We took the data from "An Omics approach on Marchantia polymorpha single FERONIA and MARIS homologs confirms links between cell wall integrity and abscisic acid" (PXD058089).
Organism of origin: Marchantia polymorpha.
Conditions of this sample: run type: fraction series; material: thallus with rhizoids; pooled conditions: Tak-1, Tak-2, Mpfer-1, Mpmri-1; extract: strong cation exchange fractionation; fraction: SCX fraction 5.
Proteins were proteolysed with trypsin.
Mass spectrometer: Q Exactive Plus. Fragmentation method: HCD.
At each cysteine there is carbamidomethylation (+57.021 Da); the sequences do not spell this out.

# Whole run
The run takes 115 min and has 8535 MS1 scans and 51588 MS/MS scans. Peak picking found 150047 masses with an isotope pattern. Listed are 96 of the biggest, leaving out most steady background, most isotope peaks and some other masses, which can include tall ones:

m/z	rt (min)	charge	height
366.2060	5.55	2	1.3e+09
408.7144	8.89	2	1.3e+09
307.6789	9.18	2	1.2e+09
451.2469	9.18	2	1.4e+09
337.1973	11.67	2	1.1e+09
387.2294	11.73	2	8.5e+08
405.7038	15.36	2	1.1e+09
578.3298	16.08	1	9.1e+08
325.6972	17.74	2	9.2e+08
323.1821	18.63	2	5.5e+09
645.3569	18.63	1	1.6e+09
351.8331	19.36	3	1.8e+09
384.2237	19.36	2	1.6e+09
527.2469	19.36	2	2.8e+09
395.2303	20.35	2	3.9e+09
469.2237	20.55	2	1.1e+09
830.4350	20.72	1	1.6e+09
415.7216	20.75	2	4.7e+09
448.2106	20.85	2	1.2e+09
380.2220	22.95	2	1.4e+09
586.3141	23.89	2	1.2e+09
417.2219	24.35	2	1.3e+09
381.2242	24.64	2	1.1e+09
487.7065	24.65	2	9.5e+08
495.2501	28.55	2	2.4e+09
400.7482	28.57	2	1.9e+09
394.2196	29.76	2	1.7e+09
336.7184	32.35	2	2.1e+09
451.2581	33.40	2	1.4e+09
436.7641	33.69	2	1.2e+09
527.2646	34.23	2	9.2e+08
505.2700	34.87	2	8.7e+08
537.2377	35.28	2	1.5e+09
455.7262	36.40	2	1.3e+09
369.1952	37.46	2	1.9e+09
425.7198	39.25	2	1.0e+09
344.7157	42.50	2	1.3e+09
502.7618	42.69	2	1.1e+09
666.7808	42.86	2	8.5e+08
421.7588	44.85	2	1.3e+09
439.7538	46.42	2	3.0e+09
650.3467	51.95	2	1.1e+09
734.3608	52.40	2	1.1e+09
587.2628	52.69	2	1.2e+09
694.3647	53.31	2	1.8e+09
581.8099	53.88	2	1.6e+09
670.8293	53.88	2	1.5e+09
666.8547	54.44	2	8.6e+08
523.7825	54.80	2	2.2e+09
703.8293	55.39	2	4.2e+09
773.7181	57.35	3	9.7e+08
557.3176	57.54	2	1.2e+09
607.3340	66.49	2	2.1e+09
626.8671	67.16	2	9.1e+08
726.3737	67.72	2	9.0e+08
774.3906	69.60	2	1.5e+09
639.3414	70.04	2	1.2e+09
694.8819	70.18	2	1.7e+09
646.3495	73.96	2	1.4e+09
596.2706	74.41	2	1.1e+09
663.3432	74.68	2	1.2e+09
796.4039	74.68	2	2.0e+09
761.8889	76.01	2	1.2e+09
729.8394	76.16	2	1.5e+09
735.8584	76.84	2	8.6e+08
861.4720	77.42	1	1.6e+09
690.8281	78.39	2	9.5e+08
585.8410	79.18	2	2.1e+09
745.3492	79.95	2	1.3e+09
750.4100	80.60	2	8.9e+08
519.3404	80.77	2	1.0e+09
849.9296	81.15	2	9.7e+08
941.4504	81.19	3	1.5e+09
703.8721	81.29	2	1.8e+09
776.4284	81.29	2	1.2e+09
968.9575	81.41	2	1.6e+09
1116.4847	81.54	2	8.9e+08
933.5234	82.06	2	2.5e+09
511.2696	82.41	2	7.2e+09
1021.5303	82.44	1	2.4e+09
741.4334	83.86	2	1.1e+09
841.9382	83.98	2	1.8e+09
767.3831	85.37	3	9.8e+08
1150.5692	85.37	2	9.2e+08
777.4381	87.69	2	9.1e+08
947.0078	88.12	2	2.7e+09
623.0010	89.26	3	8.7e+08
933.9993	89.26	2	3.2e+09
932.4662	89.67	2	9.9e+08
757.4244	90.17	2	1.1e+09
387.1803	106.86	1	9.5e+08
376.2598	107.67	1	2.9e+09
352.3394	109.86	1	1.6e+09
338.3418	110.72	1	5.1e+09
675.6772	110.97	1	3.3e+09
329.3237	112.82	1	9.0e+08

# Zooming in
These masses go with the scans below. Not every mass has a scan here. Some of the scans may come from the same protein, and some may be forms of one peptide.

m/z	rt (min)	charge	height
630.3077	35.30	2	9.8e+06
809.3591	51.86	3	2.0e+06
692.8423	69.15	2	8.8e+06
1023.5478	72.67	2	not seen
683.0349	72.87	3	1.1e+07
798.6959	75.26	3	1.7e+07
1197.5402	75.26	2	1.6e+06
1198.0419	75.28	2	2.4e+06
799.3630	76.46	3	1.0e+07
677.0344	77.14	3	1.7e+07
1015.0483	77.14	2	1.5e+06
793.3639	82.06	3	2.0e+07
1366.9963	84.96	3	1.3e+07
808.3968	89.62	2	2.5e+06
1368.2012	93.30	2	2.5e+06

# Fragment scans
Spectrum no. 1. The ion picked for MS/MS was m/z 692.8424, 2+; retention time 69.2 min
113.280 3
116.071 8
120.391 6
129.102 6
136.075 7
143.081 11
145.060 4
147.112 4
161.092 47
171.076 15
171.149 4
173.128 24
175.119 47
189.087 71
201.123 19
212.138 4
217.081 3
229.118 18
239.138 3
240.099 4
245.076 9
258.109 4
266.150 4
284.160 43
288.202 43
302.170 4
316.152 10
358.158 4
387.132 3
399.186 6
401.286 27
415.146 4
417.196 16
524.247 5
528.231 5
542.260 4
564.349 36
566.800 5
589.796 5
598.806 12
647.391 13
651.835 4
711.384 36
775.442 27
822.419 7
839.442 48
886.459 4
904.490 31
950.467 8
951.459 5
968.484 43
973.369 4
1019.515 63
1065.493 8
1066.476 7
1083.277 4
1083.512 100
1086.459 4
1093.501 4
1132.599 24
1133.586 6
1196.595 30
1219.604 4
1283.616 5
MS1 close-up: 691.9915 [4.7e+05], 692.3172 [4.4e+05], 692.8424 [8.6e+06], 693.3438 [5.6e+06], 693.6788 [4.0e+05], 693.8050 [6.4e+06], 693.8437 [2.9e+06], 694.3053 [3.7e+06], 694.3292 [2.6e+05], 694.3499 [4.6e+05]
Marked peaks: y8 at 1083.512, b2 at 189.087, y8-CH4SO at 1019.515, y6 at 839.442, a2 at 161.092, y1 at 175.119, y7 at 968.484, y2 at 288.202, b3-H2O at 284.160, y5 at 711.384, y4 at 564.349, y7-CH4SO at 904.490, y9 at 1196.595, y3 at 401.286, y6-CH4SO at 775.442, y9-CH4SO at 1132.599, internal-SL-CO at 173.128, internal-SL at 201.123, internal-LD at 229.118, b4 at 417.196, b2-H2O at 171.076, y5-CH4SO at 647.391, y9 2+ at 598.806, internal-SLD at 316.152, internal-DE at 245.076, y7-H2O at 950.467, y8-H2O at 1065.493, y8-NH3 at 1066.476, y6-NH3 at 822.419, immonium Y at 136.075, b4-H2O at 399.186, y10 at 1283.616, y9-H2O 2+ at 589.796, y7-NH3 at 951.459, b5-H2O at 528.231, y9-CH4SO 2+ at 566.800, b3 at 302.170, y8 2+ at 542.260, internal-LDE at 358.158, internal-EQ-H2O at 240.099, internal-EQ at 258.109, internal-DE-CO at 217.081
Leading candidate: TSLDEQM[+15.9949]YLLR (confidence 99%)
Source protein: glutamate synthase (NADH) (Mp_1g25420, A0AAF6AU64)

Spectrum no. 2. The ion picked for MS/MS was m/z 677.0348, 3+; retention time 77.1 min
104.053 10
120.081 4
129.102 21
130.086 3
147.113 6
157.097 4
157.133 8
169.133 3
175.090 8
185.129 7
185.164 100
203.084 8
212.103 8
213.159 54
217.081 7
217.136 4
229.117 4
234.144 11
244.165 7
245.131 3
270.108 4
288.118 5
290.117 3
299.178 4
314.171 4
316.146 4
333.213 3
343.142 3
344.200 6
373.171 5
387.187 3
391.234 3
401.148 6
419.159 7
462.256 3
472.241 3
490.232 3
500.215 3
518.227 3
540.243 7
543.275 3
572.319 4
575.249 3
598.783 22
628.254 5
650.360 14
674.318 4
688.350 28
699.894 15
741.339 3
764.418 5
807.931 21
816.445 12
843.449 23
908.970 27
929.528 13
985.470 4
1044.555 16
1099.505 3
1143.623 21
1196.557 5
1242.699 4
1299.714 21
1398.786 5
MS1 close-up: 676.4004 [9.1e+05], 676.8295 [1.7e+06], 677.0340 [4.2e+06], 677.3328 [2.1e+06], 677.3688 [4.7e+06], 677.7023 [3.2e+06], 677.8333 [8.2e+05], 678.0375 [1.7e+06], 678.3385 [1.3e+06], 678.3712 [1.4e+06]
Marked peaks: a2 at 185.164, b2 at 213.159, y6 at 688.350, y17 2+ at 908.970, y16 2+ at 843.449, y1-H2O at 129.102, y15 2+ at 807.931, y12 at 1299.714, y10 at 1143.623, y9 at 1044.555, y13 2+ at 699.894, y12 2+ at 650.360, y8 at 929.528, y7 at 816.445, y2 at 234.144, immonium M at 104.053, internal-MA-CO at 175.090, internal-MA at 203.084, internal-SE at 217.081, internal-MASE at 419.159, b3 at 344.200, y1 at 147.113, y14 2+ at 764.418, internal-ASE at 288.118, internal-SEVG at 373.171, y13 at 1398.786, internal-VG at 157.097, y10 2+ at 572.319, internal-EV at 229.117, internal-IM-CO at 217.136, y11 at 1242.699, internal-ASE-H2O at 270.108, internal-VVD at 314.171, internal-MAS at 290.117, internal-ASEV at 387.187, y3 at 333.213, y4 at 462.256, internal-IM at 245.131, y1-NH3 at 130.086
Leading candidate: VIMASEVGVVDIKPEEVSK (confidence 99%)
Source protein: glutamate synthase (NADH) (Mp_1g25420, A0AAF6AU64)

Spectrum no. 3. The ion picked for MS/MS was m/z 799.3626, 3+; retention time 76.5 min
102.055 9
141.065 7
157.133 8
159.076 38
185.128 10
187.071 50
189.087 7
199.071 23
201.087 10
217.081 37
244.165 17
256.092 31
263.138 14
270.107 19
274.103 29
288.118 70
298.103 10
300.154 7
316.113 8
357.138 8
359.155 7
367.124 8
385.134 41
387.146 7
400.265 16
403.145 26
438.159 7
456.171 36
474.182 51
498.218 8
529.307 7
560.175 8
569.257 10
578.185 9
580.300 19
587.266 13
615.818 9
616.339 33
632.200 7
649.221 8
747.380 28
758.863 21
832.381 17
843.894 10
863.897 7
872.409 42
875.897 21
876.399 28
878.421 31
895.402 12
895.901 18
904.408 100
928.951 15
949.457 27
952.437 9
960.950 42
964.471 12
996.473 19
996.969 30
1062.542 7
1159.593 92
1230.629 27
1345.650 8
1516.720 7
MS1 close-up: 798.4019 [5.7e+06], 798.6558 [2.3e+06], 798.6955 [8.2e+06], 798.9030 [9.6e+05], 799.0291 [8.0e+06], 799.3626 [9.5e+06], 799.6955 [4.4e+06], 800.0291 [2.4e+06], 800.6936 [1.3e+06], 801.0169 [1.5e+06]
Marked peaks: y17 2+ at 904.408, y10 at 1159.593, internal-ASE at 288.118, b5 at 474.182, b2 at 187.071, y17-CH4SO 2+ at 872.409, y18 2+ at 960.950, b4-H2O at 385.134, a2 at 159.076, internal-SE at 217.081, b5-H2O at 456.171, y5 at 616.339, b3-H2O at 256.092, y7 at 878.421, y19 2+ 13C at 996.969, b3 at 274.103, y16 2+ 13C at 876.399, y6 at 747.380, y11 at 1230.629, y8 at 949.457, b4 at 403.145, internal-SE-H2O at 199.071, y16 2+ at 875.897, y14 2+ at 758.863, internal-ASE-H2O at 270.107, y10 2+ at 580.300, y19 2+ at 996.473, y17-NH3 2+ at 895.901, y2 at 244.165, y15 2+ at 832.381, y3 at 400.265, y18-CH4SO 2+ at 928.951, b6 at 587.266, y17-H2O 2+ at 895.402, y19-CH4SO 2+ at 964.471, internal-EA at 201.087, b6-H2O at 569.257, y16-CH4SO 2+ at 843.894, internal-AL at 185.128, y18-NH3 2+ at 952.437, immonium E at 102.055, y11 2+ at 615.818, y12 at 1345.650, internal-AL-CO at 157.133, y4 at 529.307, internal-SE-CO at 189.087, internal-ASEA at 359.155, y9 at 1062.542, y14 at 1516.720
Leading candidate: DASEALGSM[+15.9949]GNDAPLAMMSERPK as its M+2 isotope (confidence 99%)
Source protein: glutamate synthase (NADH) (Mp_1g25420, A0AAF6AU64)

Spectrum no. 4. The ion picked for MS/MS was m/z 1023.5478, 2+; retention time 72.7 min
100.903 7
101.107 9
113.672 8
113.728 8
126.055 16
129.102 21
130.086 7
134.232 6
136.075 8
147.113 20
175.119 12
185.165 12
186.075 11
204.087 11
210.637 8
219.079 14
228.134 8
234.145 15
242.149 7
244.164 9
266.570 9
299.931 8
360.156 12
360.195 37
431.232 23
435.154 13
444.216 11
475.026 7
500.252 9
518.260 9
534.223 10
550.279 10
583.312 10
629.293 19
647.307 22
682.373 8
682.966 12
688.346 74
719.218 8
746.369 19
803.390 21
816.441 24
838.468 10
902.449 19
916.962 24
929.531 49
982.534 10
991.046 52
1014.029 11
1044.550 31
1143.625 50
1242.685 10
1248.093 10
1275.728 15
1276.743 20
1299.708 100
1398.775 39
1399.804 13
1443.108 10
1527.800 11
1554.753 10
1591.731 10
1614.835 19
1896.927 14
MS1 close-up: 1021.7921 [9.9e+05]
Marked peaks: y12 at 1299.708, y6 at 688.346, parent-CH4SO 2+ at 991.046, y10 at 1143.625, y8 at 929.531, y13 at 1398.775, b3 at 360.195, y9 at 1044.550, y7 at 816.441, y17 2+ at 916.962, b4 at 431.232, b6 at 647.307, y1-H2O at 129.102, b8 at 803.390, y1 at 147.113, b7 at 746.369, b6-H2O at 629.293, y15 at 1614.835, b9 at 902.449, y2 at 234.145, internal-M[+15.9949]A at 219.079, internal-M[+15.9949]ASE at 435.154, a2 at 185.165, y14 at 1527.800, parent-H2O 2+ at 1014.029, y11 at 1242.685, immonium K at 101.107, b5 at 518.260, b5-H2O at 500.252, b7-CH4SO at 682.373, y1-NH3 at 130.086
Leading candidate: VIM[+15.9949]ASEVGVVDIKPEEVSK as its M+1 isotope (confidence 99%)
Source protein: glutamate synthase (NADH) (Mp_1g25420, A0AAF6AU64)

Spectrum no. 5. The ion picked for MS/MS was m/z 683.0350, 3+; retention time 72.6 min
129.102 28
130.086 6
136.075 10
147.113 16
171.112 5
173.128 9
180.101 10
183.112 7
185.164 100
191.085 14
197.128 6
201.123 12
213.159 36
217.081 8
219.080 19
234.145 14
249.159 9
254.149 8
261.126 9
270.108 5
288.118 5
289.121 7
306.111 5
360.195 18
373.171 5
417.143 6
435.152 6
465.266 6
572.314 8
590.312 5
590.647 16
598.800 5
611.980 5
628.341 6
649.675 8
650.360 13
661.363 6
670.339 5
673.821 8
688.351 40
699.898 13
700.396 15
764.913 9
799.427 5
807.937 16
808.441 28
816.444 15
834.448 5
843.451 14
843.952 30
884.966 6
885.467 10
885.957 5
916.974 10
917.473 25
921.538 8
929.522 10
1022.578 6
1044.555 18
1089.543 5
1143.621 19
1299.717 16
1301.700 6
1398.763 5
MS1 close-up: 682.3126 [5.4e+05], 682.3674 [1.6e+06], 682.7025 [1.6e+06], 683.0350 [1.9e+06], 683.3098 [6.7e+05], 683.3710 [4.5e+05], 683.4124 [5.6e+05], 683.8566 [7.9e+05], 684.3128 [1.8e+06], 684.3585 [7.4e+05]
Marked peaks: a2 at 185.164, y6 at 688.351, b2 at 213.159, y16 2+ 13C at 843.952, y15 2+ 13C at 808.441, y1-H2O at 129.102, y17 2+ 13C at 917.473, y10 at 1143.621, internal-M[+15.9949]A at 219.080, b3 at 360.195, y9 at 1044.555, y15 2+ at 807.937, y12 at 1299.717, y1 at 147.113, y7 at 816.444, y13 2+ 13C at 700.396, y2 at 234.145, internal-M[+15.9949]A-CO at 191.085, y16 2+ at 843.451, y12 2+ at 650.360, y13 2+ at 699.898, y17-CH4SO 2+ 13C at 885.467, y17 2+ at 916.974, y8 at 929.522, internal-IM[+15.9949] at 261.126, y10 2+ at 572.314, internal-SE at 217.081, y1-NH3 at 130.086, y17-CH4SO 2+ at 884.966, internal-M[+15.9949]ASE at 435.152, y8 2+ at 465.266, y7-NH3 at 799.427, internal-ASE at 288.118, y6-H2O at 670.339, internal-SEVG at 373.171, y16-H2O 2+ at 834.448, internal-ASE-H2O at 270.108, internal-M[+15.9949]AS at 306.111
Leading candidate: VIM[+15.9949]ASEVGVVDIKPEEVSK as its M+2 isotope (confidence 99%)
Source protein: glutamate synthase (NADH) (Mp_1g25420, A0AAF6AU64)

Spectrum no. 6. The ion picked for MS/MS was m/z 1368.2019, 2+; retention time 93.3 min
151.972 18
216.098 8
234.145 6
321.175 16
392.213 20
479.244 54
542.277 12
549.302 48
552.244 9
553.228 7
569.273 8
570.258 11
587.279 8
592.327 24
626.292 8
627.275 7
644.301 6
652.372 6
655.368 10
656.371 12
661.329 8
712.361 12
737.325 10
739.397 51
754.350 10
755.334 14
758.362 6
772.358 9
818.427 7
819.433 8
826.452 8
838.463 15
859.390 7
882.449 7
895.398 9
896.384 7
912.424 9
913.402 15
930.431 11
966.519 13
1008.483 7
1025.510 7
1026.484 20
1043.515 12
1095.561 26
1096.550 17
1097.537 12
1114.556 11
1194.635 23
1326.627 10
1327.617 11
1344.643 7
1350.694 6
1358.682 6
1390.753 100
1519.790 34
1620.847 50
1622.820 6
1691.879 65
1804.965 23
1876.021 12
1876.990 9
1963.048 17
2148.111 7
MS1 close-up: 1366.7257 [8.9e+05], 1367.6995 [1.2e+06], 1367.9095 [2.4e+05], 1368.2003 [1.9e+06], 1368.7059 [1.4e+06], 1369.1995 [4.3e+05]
Marked peaks: y13 at 1390.753, y16 at 1691.879, y5 at 479.244, y7 at 739.397, y15 at 1620.847, y14 at 1519.790, y10 at 1095.561, y6 at 592.327, y17 at 1804.965, y11 at 1194.635, y4 at 392.213, b11-NH3 at 1026.484, y19 at 1963.048, b12-H2O at 1096.550, y3 at 321.175, y8 at 838.463, b10-NH3 at 913.402, b8-NH3 at 755.334, y9 at 966.519, y18 at 1876.021, b11 at 1043.515, b12-NH3 at 1097.537, b10 at 930.431, b14-NH3 at 1327.617, b12 at 1114.556, b6-NH3 at 570.258, b8-H2O at 754.350, b14-H2O at 1326.627, b10-H2O at 912.424, b8 at 772.358, b6-H2O at 569.273, b2 at 216.098, b6 at 587.279, b7-H2O at 626.292, b7-NH3 at 627.275, y21 at 2148.111, b14 at 1344.643, b9 at 859.390, b11-H2O at 1025.510, y2 at 234.145, parent-H2O 2+ at 1358.682, b17-NH3 at 1622.820, b7 at 644.301
Leading candidate: TNNSGLGQSALATEPVVEQVFLSASSK as its M+1 isotope (confidence 99%)
Source protein: glutamate synthase (NADH) (Mp_1g25420, A0AAF6AU64)

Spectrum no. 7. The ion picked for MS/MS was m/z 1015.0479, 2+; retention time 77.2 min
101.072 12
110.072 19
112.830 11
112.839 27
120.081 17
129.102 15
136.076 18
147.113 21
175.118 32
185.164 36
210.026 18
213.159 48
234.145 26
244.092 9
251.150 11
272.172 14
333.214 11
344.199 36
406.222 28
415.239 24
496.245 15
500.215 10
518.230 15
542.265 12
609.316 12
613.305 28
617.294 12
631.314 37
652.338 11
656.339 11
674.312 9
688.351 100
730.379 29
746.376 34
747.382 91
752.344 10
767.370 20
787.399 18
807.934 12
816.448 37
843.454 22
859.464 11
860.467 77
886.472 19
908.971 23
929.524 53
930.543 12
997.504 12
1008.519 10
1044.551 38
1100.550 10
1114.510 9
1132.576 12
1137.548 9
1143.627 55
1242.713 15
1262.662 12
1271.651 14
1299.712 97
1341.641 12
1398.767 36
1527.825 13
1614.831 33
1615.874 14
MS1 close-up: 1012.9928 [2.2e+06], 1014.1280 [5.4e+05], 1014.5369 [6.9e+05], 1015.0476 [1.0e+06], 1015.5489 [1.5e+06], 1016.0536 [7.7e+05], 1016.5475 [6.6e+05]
The same neutral mass as scan 2, in a different charge state and at about the same time. Recurring here: that scan's y9, y10, y11, y12, y13, y15 2+, y16 2+ and y17 2+.
Marked peaks: y6 at 688.351, y12 at 1299.712, y10 at 1143.627, y8 at 929.524, b2 at 213.159, y9 at 1044.551, b6 at 631.314, y7 at 816.448, y13 at 1398.767, a2 at 185.164, b3 at 344.199, y15 at 1614.831, b7 at 730.379, b6-H2O at 613.305, y2 at 234.145, b4 at 415.239, y17 2+ at 908.971, y16 2+ at 843.454, y1 at 147.113, b9 at 886.472, b8 at 787.399, y1-H2O at 129.102, y11 at 1242.713, y14 at 1527.825, y15 2+ at 807.934, y3 at 333.214, b11 at 1100.550
Leading candidate: VIMASEVGVVDIKPEEVSK (confidence 99%)
Source protein: glutamate synthase (NADH) (Mp_1g25420, A0AAF6AU64)

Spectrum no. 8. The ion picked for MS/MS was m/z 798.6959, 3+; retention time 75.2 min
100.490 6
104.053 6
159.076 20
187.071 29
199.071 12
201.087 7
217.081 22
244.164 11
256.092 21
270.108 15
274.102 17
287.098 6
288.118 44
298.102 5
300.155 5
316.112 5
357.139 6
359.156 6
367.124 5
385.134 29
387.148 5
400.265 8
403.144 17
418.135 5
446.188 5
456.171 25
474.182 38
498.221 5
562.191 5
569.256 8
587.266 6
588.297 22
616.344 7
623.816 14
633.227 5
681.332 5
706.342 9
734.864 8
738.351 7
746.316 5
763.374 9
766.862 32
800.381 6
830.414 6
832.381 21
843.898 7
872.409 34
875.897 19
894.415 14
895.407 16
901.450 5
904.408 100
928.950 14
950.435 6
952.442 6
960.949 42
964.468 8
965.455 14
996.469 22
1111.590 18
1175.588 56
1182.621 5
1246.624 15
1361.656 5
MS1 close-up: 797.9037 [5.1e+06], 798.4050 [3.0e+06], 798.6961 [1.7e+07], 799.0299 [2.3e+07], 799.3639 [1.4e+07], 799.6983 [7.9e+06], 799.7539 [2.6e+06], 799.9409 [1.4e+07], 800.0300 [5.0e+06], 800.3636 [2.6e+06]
Marked peaks: y17 2+ at 904.408, y10 at 1175.588, internal-ASE at 288.118, y18 2+ at 960.949, b5 at 474.182, y17-CH4SO 2+ at 872.409, y14 2+ at 766.862, b2 at 187.071, b4-H2O at 385.134, b5-H2O at 456.171, y10 2+ at 588.297, internal-SE at 217.081, y19 2+ at 996.469, y15 2+ at 832.381, b3-H2O at 256.092, a2 at 159.076, y16 2+ at 875.897, y10-CH4SO at 1111.590, b3 at 274.102, b4 at 403.144, y17-H2O 2+ at 895.407, y11 at 1246.624, internal-ASE-H2O at 270.108, y11 2+ at 623.816, y7 at 894.415, y8 at 965.455, y18-CH4SO 2+ at 928.950, internal-SE-H2O at 199.071, y2 at 244.164, y6 at 763.374, y14-CH4SO 2+ at 734.864, y3 at 400.265, y19-CH4SO 2+ at 964.468, b6-H2O at 569.256, y5 at 616.344, internal-EA at 201.087, y16-CH4SO 2+ at 843.898, y13 2+ at 738.351, immonium M at 104.053, y18-NH3 2+ at 952.442, internal-GND at 287.098, b6 at 587.266, y15-CH4SO 2+ at 800.381, y7-CH4SO at 830.414, internal-ASEA at 359.156, a5 at 446.188, internal-MGND at 418.135, y11-CH4SO at 1182.621, y12 at 1361.656, y8-CH4SO at 901.450, y12 2+ at 681.332
Leading candidate: DASEALGSMGNDAPLAMM[+15.9949]SERPK (confidence 95%)
Source protein: glutamate synthase (NADH) (Mp_1g25420, A0AAF6AU64)

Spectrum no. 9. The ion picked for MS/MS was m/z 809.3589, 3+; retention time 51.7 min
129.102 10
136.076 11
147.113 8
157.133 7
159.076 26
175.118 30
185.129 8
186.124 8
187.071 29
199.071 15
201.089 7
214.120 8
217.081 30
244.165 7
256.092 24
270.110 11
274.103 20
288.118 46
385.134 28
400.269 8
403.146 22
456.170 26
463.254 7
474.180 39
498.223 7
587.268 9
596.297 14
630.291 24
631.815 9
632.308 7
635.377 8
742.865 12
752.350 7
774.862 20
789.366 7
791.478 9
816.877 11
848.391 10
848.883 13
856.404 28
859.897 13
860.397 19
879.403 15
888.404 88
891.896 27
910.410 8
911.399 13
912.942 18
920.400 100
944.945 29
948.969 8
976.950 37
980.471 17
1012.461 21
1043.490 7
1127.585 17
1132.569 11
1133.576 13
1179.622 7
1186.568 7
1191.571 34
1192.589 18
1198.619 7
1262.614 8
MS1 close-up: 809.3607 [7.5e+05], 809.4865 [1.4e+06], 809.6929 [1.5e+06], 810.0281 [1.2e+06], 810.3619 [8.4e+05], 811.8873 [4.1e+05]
Marked peaks: y17 2+ at 920.400, y17-CH4SO 2+ at 888.404, internal-ASE at 288.118, b5 at 474.180, y18 2+ at 976.950, y10 at 1191.571, internal-SE at 217.081, b2 at 187.071, y18-CH4SO 2+ at 944.945, b4-H2O at 385.134, y16 2+ at 891.896, b5-H2O at 456.170, a2 at 159.076, b3-H2O at 256.092, b4 at 403.146, y19 2+ at 1012.461, y14 2+ at 774.862, b3 at 274.103, y16-CH4SO 2+ 13C at 860.397, y19-CH4SO 2+ at 980.471, internal-SE-H2O at 199.071, y10 2+ at 596.297, y17-H2O 2+ at 911.399, y16-CH4SO 2+ at 859.897, internal-ASE-H2O at 270.110, y1-H2O at 129.102, y15 2+ at 848.391, b6 at 587.268, y11 2+ at 631.815, y11 at 1262.614, y7 at 910.410, internal-AL at 185.129, y3 at 400.269, y1 at 147.113, y2 at 244.165, internal-EA at 201.089, internal-AL-CO at 157.133
Leading candidate: DASEALGSM[+15.9949]GNDAPLAMM[+31.9898]SERPK (confidence 45%); or DASEALGSM[+15.9949]GNDAPLAM[+31.9898]MSERPK (confidence 45%)
The site of the modification is ambiguous.
Source protein: glutamate synthase (NADH) (Mp_1g25420, A0AAF6AU64)

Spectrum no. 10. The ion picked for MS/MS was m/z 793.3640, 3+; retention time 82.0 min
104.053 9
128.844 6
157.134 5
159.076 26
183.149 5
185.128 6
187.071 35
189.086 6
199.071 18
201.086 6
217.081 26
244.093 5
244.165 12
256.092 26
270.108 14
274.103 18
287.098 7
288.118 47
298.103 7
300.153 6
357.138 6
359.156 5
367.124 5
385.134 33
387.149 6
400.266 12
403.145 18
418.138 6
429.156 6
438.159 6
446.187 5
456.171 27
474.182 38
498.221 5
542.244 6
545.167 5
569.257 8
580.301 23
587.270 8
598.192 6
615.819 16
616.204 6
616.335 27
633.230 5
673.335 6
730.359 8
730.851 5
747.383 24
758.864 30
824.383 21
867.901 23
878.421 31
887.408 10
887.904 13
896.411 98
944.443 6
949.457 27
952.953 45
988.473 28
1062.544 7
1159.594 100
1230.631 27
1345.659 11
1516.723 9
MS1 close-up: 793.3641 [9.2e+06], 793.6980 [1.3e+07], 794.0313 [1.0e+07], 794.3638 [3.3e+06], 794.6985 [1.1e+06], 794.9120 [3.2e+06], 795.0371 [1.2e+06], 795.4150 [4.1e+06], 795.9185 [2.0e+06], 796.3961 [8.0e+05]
Relative to scan 8, the neutral mass is about 16.00 Da lighter. Shared peaks include scan 8's b2, b3, b4, b5, b6, y2, y3 and y5. Moved by the same mass, divided by the ion's charge: scan 8's y6 to 747.383, y7 to 878.421, y8 to 949.457, y10 to 1159.594, y10 2+ to 580.301.
Marked peaks: y10 at 1159.594, y17 2+ at 896.411, internal-ASE at 288.118, y18 2+ at 952.953, b5 at 474.182, b2 at 187.071, b4-H2O at 385.134, y7 at 878.421, y14 2+ at 758.864, y19 2+ at 988.473, y5 at 616.335, y11 at 1230.631, b5-H2O at 456.171, y8 at 949.457, a2 at 159.076, b3-H2O at 256.092, internal-SE at 217.081, y6 at 747.383, y10 2+ at 580.301, y16 2+ at 867.901, y15 2+ at 824.383, b4 at 403.145, b3 at 274.103, internal-SE-H2O at 199.071, y11 2+ at 615.819, internal-ASE-H2O at 270.108, y17-NH3 2+ at 887.904, y2 at 244.165, y3 at 400.266, y12 at 1345.659, y17-H2O 2+ at 887.408, immonium M at 104.053, y14 at 1516.723, b6-H2O at 569.257, b6 at 587.270, y13 2+ at 730.359, y9 at 1062.544, internal-GND at 287.098, internal-EA at 201.086, y18-NH3 2+ at 944.443, y12 2+ at 673.335, internal-MGND at 418.138, internal-AL at 185.128, internal-SE-CO at 189.086, internal-ASEA at 359.156, internal-AL-CO at 157.134, a5 at 446.187
Leading candidate: DASEALGSMGNDAPLAMMSERPK (confidence 99%)
Source protein: glutamate synthase (NADH) (Mp_1g25420, A0AAF6AU64)

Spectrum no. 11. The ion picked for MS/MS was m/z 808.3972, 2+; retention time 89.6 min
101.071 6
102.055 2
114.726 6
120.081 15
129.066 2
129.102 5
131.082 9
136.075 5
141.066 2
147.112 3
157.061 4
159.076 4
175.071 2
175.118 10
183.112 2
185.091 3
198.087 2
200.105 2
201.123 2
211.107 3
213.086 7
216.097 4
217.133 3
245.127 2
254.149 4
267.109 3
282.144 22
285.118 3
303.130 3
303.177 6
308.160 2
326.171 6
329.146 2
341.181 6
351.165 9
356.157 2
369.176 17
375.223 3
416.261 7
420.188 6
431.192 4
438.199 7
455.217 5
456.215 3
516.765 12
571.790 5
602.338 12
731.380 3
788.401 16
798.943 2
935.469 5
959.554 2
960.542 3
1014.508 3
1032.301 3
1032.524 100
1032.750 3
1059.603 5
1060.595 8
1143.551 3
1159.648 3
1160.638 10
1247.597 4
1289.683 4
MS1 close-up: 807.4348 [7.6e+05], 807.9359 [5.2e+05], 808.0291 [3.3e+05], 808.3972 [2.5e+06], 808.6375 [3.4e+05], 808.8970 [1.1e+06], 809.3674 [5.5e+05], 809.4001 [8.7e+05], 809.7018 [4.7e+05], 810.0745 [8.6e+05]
Marked peaks: y8 at 1032.524, b3 at 282.144, b4 at 369.176, y6 at 788.401, immonium F at 120.081, y4 at 602.338, y8 2+ at 516.765, y1 at 175.118, b4-H2O at 351.165, internal-AS-CO at 131.082, b5-H2O at 438.199, y3 at 416.261, a4 at 341.181, y2 at 303.177, immonium Q at 101.071, y9-H2O 2+ at 571.790, y7 at 935.469, internal-SQ at 216.097, internal-AS at 159.076, internal-PFGE at 431.192, a3 at 254.149, internal-SS-H2O at 157.061, internal-SSQ at 303.130, y5 at 731.380, internal-SSQ-H2O at 285.118, b2 at 211.107, internal-PF-CO at 217.133, y8-H2O at 1014.508, y9-NH3 at 1143.551, internal-SQ-H2O at 198.087, internal-AS-H2O at 141.066, internal-PF at 245.127, internal-SS at 175.071, a2 at 183.112, immonium E at 102.055
Leading candidate: [-17.0265]-QVASSQPFGEWLQR (confidence 99%)
Source protein: glutamate synthase (NADH) (Mp_1g25420, A0AAF6AU64)

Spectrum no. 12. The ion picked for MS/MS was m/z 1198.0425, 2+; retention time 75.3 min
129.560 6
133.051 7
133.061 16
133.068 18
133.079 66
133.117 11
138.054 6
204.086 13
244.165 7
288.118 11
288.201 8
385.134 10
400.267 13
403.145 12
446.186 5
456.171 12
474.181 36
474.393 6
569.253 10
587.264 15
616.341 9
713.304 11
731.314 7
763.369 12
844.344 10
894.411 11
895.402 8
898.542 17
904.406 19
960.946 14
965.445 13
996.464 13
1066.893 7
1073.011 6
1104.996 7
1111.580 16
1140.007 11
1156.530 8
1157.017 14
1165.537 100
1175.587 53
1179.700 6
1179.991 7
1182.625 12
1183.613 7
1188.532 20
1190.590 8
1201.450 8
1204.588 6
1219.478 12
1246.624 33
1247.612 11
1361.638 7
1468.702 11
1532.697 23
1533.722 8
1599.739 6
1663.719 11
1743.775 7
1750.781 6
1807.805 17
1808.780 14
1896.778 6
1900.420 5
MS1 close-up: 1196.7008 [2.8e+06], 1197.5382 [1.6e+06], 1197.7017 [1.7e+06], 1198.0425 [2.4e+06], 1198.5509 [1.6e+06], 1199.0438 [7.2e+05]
Marked peaks: parent-CH4SO 2+ at 1165.537, y10 at 1175.587, b5 at 474.181, y11 at 1246.624, y14 at 1532.697, parent-H2O 2+ at 1188.532, y17 2+ at 904.406, y17 at 1807.805, y10-CH4SO at 1111.580, b6 at 587.264, y18 2+ at 960.946, y19 2+ at 996.464, y3 at 400.267, y8 at 965.445, b5-H2O at 456.171, b13 at 1219.478, b4 at 403.145, y6 at 763.369, y11-CH4SO at 1182.625, y22 2+ at 1140.007, y14-CH4SO at 1468.702, y7 at 894.411, internal-ASE at 288.118, b8-H2O at 713.304, b6-H2O at 569.253, b4-H2O at 385.134, b9-H2O at 844.344, y5 at 616.341, b13-H2O at 1201.450, y17-H2O 2+ at 895.402, b8 at 731.314, y2 at 244.165, y12 at 1361.638, y16 at 1750.781, a5 at 446.186
Leading candidate: DASEALGSMGNDAPLAMM[+15.9949]SERPK as its M+1 isotope (confidence 95%)
Source protein: glutamate synthase (NADH) (Mp_1g25420, A0AAF6AU64)

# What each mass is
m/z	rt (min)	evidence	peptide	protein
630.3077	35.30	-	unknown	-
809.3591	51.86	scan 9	DASEALGSM[+15.9949]GNDAPLAMM[+31.9898]SERPK (site uncertain)	glutamate synthase (NADH) (A0AAF6AU64)
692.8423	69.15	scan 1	TSLDEQM[+15.9949]YLLR	glutamate synthase (NADH) (A0AAF6AU64)
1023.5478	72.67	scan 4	VIM[+15.9949]ASEVGVVDIKPEEVSK as its M+1 isotope	glutamate synthase (NADH) (A0AAF6AU64)
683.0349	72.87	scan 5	VIM[+15.9949]ASEVGVVDIKPEEVSK as its M+2 isotope	glutamate synthase (NADH) (A0AAF6AU64)
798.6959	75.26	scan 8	DASEALGSMGNDAPLAMM[+15.9949]SERPK	glutamate synthase (NADH) (A0AAF6AU64)
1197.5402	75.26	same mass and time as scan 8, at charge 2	DASEALGSMGNDAPLAMM[+15.9949]SERPK	glutamate synthase (NADH) (A0AAF6AU64)
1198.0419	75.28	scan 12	DASEALGSMGNDAPLAMM[+15.9949]SERPK as its M+1 isotope	glutamate synthase (NADH) (A0AAF6AU64)
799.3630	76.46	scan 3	DASEALGSM[+15.9949]GNDAPLAMMSERPK as its M+2 isotope	glutamate synthase (NADH) (A0AAF6AU64)
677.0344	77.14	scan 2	VIMASEVGVVDIKPEEVSK	glutamate synthase (NADH) (A0AAF6AU64)
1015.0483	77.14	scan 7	VIMASEVGVVDIKPEEVSK	glutamate synthase (NADH) (A0AAF6AU64)
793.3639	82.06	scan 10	DASEALGSMGNDAPLAMMSERPK	glutamate synthase (NADH) (A0AAF6AU64)
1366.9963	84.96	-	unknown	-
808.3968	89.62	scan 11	[-17.0265]-QVASSQPFGEWLQR	glutamate synthase (NADH) (A0AAF6AU64)
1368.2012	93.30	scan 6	TNNSGLGQSALATEPVVEQVFLSASSK as its M+1 isotope	glutamate synthase (NADH) (A0AAF6AU64)

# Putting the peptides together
- Scans 1, 2, 3, 4, 5, 6, 7, 8, 9, 10, 11 and 12: 5 peptides of glutamate synthase (NADH) (Mp_1g25420, A0AAF6AU64). These scans cover residues 252-278, 281-291, 512-530, 558-571 and 638-660 of its 2331 residues.